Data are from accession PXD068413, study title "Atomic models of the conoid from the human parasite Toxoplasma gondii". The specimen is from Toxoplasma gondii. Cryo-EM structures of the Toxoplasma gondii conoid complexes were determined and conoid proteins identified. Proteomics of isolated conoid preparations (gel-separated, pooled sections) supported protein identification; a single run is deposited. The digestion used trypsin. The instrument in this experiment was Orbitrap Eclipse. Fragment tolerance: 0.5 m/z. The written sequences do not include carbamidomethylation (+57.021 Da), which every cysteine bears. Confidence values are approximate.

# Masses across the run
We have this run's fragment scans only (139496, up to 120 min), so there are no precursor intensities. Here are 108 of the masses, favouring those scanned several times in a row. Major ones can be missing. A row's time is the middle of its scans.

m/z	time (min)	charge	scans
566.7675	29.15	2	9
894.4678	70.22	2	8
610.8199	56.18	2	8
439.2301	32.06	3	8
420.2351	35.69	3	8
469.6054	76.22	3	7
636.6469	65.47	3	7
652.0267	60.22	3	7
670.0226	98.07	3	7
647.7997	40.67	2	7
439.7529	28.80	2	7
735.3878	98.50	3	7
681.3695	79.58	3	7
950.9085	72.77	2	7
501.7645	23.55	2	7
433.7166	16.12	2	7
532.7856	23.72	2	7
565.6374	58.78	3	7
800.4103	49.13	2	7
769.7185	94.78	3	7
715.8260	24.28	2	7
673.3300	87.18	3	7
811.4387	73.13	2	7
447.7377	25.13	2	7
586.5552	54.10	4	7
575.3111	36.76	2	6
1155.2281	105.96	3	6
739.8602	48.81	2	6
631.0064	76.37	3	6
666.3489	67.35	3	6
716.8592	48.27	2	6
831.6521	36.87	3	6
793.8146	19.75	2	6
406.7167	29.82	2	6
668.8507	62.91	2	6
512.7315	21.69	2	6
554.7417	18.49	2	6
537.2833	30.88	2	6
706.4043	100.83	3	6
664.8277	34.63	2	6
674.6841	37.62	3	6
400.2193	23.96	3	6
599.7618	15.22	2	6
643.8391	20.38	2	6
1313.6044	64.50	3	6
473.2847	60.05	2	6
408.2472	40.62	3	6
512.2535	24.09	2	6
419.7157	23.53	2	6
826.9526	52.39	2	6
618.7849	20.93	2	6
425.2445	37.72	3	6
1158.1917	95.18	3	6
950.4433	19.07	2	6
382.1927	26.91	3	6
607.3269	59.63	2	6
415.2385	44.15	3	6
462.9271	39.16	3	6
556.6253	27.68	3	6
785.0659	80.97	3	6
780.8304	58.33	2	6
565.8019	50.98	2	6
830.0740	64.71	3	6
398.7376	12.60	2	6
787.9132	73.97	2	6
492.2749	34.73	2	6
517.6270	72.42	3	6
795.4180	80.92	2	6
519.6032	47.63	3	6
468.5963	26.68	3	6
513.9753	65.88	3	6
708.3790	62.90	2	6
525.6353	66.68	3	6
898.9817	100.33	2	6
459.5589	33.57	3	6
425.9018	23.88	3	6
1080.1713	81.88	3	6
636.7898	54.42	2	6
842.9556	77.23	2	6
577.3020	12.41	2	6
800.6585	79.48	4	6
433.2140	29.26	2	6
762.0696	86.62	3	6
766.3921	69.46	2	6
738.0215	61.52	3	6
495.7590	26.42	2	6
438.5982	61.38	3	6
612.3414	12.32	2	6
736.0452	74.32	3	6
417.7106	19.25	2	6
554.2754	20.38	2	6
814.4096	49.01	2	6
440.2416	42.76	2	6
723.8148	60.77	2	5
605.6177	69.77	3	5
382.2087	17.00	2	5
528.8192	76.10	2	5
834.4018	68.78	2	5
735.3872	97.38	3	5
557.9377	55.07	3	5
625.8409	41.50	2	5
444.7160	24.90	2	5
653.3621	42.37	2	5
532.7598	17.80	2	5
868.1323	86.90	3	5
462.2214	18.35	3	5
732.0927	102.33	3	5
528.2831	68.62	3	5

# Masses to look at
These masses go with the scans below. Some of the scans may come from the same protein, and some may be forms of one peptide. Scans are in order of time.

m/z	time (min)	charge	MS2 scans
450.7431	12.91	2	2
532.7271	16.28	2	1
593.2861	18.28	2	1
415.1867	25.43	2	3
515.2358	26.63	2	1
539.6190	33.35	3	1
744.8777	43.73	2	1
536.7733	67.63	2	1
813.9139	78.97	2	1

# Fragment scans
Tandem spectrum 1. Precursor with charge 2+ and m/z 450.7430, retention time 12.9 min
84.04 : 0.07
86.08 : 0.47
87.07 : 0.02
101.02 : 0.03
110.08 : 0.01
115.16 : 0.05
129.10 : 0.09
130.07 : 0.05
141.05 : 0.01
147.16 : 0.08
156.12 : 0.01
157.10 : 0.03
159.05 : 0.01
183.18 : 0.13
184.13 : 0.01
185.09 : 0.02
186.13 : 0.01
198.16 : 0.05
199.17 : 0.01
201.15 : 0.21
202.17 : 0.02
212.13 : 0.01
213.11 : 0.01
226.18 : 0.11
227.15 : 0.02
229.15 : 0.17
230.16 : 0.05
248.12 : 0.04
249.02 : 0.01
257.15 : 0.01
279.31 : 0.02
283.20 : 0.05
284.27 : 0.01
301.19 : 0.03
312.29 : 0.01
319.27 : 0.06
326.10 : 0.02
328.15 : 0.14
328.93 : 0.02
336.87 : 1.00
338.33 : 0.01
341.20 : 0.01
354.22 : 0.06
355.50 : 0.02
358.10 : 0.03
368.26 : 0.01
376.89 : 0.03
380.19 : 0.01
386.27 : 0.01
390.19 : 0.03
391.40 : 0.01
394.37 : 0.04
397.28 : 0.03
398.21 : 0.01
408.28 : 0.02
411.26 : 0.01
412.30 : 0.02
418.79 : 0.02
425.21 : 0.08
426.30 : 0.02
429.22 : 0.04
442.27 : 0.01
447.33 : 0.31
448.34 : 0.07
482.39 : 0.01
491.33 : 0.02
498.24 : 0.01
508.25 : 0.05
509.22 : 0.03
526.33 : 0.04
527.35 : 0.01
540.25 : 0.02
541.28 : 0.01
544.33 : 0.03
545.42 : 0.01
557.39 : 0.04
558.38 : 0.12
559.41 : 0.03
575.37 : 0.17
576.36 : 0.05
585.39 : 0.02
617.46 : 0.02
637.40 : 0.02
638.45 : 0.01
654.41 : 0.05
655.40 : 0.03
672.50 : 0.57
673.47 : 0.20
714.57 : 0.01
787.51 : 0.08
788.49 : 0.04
Fragment annotation: 147.16 is y1 +K | 248.12 is y2 +T | 319.27 is y3 +A | 447.33 is y5 +GA | 575.37 is y6 +Q | 672.50 is y7 +P | 336.87 is y7^2+ | 787.51 is y8 +D | 229.15 is b2 +ID | 129.10 is y1-H2O | 429.22 is y5-H2O | 557.39 is y6-H2O | 558.38 is y6-NH3 | 654.41 is y7-H2O | 201.15 is a2 | 448.34 is y5 13C | 559.41 is y6-NH3 13C | 576.36 is y6 13C | 673.47 is y7 13C | 788.49 is y8 13C
Top candidate: IDPQGAATK
Certainty: almost certain
Protein: Uncharacterized protein (TGME49_223040, S8FBB2)

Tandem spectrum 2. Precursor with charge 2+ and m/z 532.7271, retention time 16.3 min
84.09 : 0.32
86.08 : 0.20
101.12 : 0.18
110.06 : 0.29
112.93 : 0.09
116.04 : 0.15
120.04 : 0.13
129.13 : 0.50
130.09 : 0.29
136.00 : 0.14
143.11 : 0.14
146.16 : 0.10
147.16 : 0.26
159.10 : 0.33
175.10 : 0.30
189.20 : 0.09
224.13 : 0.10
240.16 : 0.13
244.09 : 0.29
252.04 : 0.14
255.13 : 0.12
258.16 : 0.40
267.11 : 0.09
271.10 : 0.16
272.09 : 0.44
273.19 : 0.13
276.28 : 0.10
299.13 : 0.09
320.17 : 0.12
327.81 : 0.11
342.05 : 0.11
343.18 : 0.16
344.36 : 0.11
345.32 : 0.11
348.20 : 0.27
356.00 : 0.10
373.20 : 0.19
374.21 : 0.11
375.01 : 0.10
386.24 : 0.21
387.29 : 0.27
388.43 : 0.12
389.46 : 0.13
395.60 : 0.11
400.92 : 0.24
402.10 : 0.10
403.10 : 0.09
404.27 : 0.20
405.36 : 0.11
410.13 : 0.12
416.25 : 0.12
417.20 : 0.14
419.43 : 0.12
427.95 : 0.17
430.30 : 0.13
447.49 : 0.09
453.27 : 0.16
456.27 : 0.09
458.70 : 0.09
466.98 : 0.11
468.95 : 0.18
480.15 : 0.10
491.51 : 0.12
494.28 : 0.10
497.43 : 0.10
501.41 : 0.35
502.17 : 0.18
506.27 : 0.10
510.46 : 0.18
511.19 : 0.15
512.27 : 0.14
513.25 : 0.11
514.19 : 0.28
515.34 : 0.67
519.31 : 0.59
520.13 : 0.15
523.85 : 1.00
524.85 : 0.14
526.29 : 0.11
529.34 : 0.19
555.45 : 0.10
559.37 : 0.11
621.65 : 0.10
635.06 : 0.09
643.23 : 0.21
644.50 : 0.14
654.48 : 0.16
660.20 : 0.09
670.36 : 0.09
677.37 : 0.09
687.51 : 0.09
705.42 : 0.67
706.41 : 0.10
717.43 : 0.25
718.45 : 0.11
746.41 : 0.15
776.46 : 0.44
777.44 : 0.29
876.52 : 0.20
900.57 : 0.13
Fragment annotation: 147.16 is y1 +K | 276.28 is y2 +E | 404.27 is y3 +Q | 519.31 is y4 +D | 705.42 is y5 +W | 776.46 is y6 +A | 129.13 is y1-H2O | 258.16 is y2-H2O | 386.24 is y3-H2O | 387.29 is y3-NH3 | 271.10 is b2-H2O | 272.09 is b2-NH3 | 343.18 is b3-NH3 | 101.12 is a1 | 523.85 is parent-H2O^2+ | 159.10 is imm(W) | 520.13 is y4 13C | 706.41 is y5 13C
Top candidate: QCAWDQEK
Certainty: almost certain
Protein: Uncharacterized protein (TGME49_223040, S8FBB2)

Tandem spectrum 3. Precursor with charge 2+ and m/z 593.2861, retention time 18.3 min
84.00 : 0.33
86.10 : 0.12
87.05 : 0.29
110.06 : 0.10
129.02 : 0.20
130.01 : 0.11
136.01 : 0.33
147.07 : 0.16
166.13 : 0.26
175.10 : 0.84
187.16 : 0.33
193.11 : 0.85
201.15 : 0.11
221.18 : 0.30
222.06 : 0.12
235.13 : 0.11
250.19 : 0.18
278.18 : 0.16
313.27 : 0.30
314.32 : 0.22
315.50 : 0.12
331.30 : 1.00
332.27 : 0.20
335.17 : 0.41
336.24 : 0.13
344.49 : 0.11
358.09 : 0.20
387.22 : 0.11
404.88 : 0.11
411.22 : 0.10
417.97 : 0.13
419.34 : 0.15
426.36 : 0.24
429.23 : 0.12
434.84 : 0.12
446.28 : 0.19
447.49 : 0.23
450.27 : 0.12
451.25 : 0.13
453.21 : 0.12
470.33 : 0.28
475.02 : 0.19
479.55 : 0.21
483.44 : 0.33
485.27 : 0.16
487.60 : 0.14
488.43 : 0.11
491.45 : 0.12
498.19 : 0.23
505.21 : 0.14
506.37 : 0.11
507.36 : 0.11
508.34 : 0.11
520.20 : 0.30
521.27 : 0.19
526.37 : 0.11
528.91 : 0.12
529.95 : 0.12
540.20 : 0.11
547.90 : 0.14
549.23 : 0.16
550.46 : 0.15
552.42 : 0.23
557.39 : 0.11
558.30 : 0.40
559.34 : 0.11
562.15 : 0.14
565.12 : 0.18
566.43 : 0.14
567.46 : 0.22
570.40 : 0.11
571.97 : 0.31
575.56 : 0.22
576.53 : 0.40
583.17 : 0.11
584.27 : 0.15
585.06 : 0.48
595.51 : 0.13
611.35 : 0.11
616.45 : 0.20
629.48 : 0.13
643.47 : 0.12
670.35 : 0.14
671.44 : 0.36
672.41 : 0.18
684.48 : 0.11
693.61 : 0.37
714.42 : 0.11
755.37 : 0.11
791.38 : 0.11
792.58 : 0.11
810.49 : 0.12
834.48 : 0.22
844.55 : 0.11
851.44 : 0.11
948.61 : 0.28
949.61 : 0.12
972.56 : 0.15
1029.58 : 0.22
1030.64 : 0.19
Fragment annotation: 175.10 is y1 +R | 331.30 is y2 +R | 446.28 is y3 +D | 851.44 is y6 +YIE | 426.36 is y6^2+ | 483.44 is y7^2+ +N | 221.18 is b2 +GY | 335.17 is b3 +N | 498.19 is b4 +Y | 611.35 is b5 +I | 313.27 is y2-H2O | 429.23 is y3-NH3 | 558.30 is y4-NH3 | 670.35 is y5-H2O | 834.48 is y6-NH3 | 193.11 is a2 | 584.27 is parent-H2O^2+ | 86.10 is imm(L/I) | 136.01 is imm(Y) | 559.34 is y4-NH3 13C
Top candidate: GYNYIEDRR
Certainty: almost certain
Protein: Uncharacterized protein (TGME49_223040, S8FBB2)

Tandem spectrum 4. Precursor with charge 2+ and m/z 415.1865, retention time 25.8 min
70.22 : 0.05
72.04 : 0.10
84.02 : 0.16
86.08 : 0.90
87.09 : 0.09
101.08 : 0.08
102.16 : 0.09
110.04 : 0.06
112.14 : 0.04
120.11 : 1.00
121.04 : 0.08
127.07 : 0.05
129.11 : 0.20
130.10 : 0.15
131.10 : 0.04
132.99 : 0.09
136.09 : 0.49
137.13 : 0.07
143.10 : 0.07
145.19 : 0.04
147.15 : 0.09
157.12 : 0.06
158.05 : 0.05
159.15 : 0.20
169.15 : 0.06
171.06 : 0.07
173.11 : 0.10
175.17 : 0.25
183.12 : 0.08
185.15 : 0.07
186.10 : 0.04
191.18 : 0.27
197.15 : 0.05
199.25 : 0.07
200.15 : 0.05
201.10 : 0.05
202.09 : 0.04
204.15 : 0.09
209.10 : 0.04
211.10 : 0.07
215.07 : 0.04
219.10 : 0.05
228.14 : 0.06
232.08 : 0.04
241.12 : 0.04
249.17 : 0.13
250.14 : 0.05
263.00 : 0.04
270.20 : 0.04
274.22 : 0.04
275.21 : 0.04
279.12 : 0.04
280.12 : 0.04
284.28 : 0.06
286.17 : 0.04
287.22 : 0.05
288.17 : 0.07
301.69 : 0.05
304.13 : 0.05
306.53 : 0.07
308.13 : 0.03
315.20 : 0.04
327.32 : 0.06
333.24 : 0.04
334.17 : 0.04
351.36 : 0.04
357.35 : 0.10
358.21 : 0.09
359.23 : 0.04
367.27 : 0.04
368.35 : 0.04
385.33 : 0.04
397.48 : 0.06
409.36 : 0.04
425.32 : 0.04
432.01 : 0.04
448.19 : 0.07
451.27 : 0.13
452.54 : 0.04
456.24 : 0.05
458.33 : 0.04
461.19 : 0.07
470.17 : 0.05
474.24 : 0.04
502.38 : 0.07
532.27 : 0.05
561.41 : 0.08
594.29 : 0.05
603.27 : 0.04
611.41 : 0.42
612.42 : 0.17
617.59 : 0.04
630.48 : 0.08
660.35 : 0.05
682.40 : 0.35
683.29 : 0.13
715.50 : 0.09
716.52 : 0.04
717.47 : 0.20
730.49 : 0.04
Fragment annotation: none made
Top candidate: not identified

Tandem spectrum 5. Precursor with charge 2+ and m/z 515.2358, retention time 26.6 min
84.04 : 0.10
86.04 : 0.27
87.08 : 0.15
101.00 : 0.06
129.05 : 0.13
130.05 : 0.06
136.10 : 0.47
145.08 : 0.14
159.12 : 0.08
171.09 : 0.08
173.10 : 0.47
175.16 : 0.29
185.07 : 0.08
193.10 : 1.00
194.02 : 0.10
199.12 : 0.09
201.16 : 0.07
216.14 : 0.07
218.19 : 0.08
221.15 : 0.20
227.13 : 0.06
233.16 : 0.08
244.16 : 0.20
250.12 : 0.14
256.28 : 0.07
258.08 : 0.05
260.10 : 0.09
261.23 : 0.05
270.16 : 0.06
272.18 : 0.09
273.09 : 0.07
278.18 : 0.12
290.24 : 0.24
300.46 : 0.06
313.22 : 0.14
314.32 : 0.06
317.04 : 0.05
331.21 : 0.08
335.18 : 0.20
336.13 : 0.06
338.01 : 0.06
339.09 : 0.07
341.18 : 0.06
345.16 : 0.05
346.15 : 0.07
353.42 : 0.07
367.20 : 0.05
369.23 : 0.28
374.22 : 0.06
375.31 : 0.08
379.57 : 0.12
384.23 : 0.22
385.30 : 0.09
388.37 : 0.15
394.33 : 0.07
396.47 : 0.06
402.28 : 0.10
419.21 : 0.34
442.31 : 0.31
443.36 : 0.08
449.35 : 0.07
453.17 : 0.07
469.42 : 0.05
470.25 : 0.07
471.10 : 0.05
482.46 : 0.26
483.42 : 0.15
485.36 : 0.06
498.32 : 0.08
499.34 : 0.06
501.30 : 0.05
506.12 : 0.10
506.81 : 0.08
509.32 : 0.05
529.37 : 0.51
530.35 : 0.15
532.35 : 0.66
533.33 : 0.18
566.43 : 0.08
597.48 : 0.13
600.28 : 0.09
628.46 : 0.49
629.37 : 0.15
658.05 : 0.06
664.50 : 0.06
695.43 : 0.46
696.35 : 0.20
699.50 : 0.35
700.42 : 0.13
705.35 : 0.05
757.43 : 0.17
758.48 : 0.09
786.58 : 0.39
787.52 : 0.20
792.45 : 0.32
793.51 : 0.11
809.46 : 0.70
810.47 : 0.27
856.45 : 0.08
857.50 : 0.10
Compared with scan 3, this peptide measures about 156.10 Da lighter. Shared peaks include scan 3's b2, b3, b4 and y1. Moved by the same mass: scan 3's y3 to 290.24 (y2 here), y6 to 695.43 (y5 here).
Fragment annotation: 175.16 is y1 +R | 290.24 is y2 +D | 419.21 is y3 +E | 532.35 is y4 +I | 695.43 is y5 +Y | 809.46 is y6 +N | 221.15 is b2 +GY | 335.18 is b3 +N | 498.32 is b4 +Y | 272.18 is y2-H2O | 792.45 is y6-NH3 | 193.10 is a2 | 470.25 is a4 | 86.04 is imm(L/I) | 136.10 is imm(Y) | 533.33 is y4 13C | 696.35 is y5 13C | 793.51 is y6-NH3 13C | 810.47 is y6 13C
Top candidate: GYNYIEDR
Certainty: almost certain
Protein: Uncharacterized protein (TGME49_223040, S8FBB2)

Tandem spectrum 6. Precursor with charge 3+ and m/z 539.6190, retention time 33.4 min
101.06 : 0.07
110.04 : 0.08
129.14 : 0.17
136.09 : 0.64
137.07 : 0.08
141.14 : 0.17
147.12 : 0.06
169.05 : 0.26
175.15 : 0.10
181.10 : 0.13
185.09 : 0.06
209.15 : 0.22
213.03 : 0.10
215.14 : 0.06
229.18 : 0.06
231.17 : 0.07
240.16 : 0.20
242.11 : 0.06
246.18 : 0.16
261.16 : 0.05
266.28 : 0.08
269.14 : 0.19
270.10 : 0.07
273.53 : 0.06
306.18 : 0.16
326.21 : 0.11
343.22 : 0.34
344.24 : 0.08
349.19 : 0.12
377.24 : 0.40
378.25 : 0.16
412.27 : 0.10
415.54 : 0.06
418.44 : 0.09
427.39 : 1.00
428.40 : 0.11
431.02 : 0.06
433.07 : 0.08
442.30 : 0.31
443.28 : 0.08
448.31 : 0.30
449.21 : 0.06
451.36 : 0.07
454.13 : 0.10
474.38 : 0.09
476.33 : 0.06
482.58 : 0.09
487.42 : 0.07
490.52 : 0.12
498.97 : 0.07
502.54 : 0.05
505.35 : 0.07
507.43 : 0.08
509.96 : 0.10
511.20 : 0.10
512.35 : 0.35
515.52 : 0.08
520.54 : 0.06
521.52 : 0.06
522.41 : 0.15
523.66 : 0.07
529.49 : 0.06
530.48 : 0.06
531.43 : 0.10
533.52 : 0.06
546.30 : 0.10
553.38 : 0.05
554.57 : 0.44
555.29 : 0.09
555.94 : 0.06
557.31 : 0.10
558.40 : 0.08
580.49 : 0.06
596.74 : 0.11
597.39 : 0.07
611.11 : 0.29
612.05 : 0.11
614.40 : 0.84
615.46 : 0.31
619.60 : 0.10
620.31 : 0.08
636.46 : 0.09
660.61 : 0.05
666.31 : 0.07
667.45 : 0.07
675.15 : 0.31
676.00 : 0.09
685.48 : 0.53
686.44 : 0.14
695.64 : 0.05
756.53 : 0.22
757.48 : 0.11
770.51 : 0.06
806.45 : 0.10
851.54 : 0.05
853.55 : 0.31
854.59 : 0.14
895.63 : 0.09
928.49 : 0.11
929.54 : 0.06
Fragment annotation: 269.14 is y2 +YS | 266.28 is b2 +KH | 246.18 is b4^2+ +KP | 895.63 is b8 | 448.31 is b8^2+ | 554.57 is b10^2+ +PD | 611.11 is b11^2+ +L | 675.15 is b12^2+ +Q | 756.53 is b13^2+ +Y | 377.24 is b3-NH3 | 474.38 is b4-NH3 | 806.45 is b7-H2O | 101.06 is a1 | 110.04 is imm(H) | 136.09 is imm(Y)
Top candidate: KHKPYIGAPDLQYS
Certainty: almost certain
Protein: Uncharacterized protein (TGME49_223040, S8FBB2)

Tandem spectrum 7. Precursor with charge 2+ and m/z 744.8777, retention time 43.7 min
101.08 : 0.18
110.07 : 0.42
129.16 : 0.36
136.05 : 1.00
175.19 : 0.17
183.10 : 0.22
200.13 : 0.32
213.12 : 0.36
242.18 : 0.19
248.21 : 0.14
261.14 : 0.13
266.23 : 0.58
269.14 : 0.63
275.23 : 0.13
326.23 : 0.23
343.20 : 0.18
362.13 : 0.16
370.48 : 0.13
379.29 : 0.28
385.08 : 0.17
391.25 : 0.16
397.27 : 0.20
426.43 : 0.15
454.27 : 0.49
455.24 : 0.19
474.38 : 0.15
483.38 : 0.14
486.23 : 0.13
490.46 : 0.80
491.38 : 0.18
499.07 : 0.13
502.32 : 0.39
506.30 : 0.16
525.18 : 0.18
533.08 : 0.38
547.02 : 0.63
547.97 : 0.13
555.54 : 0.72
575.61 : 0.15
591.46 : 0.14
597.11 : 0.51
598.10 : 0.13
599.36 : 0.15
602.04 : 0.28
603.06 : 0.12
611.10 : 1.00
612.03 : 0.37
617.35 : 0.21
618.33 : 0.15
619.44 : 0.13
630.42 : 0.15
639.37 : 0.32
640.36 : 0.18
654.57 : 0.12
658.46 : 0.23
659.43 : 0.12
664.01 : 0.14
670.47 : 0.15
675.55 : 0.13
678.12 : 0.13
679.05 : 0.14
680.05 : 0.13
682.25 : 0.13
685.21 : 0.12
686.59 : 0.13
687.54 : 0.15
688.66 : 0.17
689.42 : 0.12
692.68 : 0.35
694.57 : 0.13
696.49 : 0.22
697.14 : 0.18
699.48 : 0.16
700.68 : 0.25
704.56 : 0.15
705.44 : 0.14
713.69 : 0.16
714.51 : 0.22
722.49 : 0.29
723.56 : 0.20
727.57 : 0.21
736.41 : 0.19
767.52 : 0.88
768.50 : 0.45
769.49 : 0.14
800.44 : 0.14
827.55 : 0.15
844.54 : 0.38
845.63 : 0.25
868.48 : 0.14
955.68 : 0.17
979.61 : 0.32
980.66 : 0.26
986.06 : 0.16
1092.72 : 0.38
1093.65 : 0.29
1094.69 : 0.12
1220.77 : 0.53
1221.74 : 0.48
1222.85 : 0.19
Relative to scan 6, this peptide measures about 128.09 Da lighter. The peaks in common include scan 6's y2. Moved by the same mass, divided by the ion's charge: scan 6's b8 to 767.52 (b7 here), b10^2+ to 490.46 (b9^2+ here), b11^2+ to 547.02 (b10^2+ here), b12^2+ to 611.10 (b11^2+ here), b13^2+ to 692.68 (b12^2+ here).
Fragment annotation: 269.14 is y2 +YS | 397.27 is y3 +Q | 722.49 is y6 +PDL | 266.23 is b2 +HK | 639.37 is b5 +PYI | 696.49 is b6 +G | 767.52 is b7 +A | 979.61 is b9 +PD | 490.46 is b9^2+ | 1092.72 is b10 +L | 547.02 is b10^2+ | 1220.77 is b11 +Q | 611.10 is b11^2+ | 692.68 is b12^2+ +Y | 379.29 is y3-H2O | 248.21 is b2-H2O | 136.05 is imm(Y) | 768.50 is b7 13C | 1093.65 is b10 13C | 1221.74 is b11 13C
Top candidate: HKPYIGAPDLQYS
Certainty: almost certain
Protein: Uncharacterized protein (TGME49_223040, S8FBB2)

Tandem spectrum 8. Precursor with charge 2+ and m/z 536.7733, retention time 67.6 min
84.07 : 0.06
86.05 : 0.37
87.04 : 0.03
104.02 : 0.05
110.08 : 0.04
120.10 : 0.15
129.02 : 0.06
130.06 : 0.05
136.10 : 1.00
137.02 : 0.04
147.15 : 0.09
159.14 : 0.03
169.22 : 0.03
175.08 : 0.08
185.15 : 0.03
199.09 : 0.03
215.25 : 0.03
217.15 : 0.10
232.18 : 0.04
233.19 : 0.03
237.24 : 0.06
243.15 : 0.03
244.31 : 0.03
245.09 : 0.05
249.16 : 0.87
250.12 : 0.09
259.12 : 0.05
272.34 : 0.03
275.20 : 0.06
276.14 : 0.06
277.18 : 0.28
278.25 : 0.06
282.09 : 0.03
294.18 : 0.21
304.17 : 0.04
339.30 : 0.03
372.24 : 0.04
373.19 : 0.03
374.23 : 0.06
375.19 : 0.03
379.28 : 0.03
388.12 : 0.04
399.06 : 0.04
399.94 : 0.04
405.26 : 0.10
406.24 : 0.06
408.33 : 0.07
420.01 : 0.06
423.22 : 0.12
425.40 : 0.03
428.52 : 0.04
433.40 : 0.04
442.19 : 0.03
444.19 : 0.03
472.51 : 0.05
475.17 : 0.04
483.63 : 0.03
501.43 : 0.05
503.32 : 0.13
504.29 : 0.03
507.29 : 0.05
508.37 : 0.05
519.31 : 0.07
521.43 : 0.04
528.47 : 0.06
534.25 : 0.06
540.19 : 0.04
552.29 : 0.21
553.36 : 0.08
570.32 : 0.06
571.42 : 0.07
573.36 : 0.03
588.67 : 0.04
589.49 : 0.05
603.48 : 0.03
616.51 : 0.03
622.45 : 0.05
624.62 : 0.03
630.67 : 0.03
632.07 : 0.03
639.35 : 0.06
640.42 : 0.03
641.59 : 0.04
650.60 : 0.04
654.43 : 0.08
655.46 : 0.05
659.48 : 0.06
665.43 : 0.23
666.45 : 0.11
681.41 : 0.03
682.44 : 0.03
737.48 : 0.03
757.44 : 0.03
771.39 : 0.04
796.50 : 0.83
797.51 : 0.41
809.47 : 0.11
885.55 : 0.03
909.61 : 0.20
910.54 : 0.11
Fragment annotation: 147.15 is y1 +K | 294.18 is y2 +F | 423.22 is y3 +E | 552.29 is y4 +E | 665.43 is y5 +I | 796.50 is y6 +M | 909.61 is y7 +L | 277.18 is b2 +YL | 405.26 is y3-H2O | 534.25 is y4-H2O | 259.12 is b2-H2O | 503.32 is b4-H2O | 249.16 is a2 | 86.05 is imm(L/I) | 104.02 is imm(M) | 120.10 is imm(F) | 504.29 is b4-H2O 13C | 553.36 is y4 13C | 666.45 is y5 13C | 797.51 is y6 13C | 910.54 is y7 13C
Top candidate: YLMIEEFK
Certainty: almost certain
Protein: Uncharacterized protein (TGME49_223040, S8FBB2)

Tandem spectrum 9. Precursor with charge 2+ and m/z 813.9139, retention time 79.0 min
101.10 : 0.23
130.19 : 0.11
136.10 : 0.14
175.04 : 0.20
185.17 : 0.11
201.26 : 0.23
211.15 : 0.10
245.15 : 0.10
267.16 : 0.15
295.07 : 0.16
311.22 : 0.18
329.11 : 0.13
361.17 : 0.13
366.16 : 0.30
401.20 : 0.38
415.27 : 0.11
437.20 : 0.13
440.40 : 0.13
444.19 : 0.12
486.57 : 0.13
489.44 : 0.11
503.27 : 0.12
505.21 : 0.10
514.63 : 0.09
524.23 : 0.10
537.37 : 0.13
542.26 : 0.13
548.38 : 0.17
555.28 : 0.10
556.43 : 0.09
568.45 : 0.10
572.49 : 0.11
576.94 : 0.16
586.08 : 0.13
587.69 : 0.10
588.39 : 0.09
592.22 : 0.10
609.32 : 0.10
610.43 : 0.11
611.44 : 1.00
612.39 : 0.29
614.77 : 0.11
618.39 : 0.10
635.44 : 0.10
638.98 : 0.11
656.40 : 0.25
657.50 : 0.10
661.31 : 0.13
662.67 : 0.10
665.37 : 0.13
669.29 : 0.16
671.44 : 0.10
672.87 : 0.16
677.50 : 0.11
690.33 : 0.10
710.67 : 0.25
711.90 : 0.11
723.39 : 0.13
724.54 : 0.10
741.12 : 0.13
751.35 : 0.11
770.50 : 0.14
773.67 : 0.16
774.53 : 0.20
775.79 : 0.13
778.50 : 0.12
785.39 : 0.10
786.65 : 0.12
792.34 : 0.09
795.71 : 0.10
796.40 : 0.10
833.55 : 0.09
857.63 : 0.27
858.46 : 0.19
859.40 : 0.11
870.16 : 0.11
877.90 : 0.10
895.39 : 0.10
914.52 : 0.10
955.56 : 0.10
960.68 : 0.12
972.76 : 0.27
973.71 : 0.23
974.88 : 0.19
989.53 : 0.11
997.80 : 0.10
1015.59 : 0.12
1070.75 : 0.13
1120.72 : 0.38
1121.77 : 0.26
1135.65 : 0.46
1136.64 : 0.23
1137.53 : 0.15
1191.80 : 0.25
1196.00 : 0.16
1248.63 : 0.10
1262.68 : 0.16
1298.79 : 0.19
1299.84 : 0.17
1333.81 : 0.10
Fragment annotation: 401.20 is y3 +PER | 611.44 is y5 +PI | 710.67 is y6 +V | 857.63 is y7 +F | 972.76 is y8 +D | 1135.65 is y9 +Y | 568.45 is y9^2+ | 1298.79 is y10 +Y | 201.26 is b2 +LS | 770.50 is b6 | 311.22 is b3-H2O | 136.10 is imm(Y) | 612.39 is y5 13C | 858.46 is y7 13C | 1136.64 is y9 13C | 1299.84 is y10 13C
Top candidate: LSQYYDFVPIPER
Certainty: almost certain
Protein: AP complex subunit sigma (TGME49_314418, A0A125YX13)

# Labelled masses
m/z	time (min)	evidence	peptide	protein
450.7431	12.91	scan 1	IDPQGAATK	Uncharacterized protein (S8FBB2)
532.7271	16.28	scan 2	QCAWDQEK	Uncharacterized protein (S8FBB2)
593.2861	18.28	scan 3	GYNYIEDRR	Uncharacterized protein (S8FBB2)
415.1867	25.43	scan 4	not assigned	-
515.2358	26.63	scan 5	GYNYIEDR	Uncharacterized protein (S8FBB2)
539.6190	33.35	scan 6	KHKPYIGAPDLQYS	Uncharacterized protein (S8FBB2)
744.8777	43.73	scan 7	HKPYIGAPDLQYS	Uncharacterized protein (S8FBB2)
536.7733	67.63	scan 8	YLMIEEFK	Uncharacterized protein (S8FBB2)
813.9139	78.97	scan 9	LSQYYDFVPIPER	AP complex subunit sigma (A0A125YX13)

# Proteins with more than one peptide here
- Scans 1, 2, 3, 5, 6, 7 and 8: 7 peptides of Uncharacterized protein (TGME49_223040, S8FBB2). These scans cover residues 170-177, 186-194, 204-211, 215-223 and 226-239 of its 239 residues.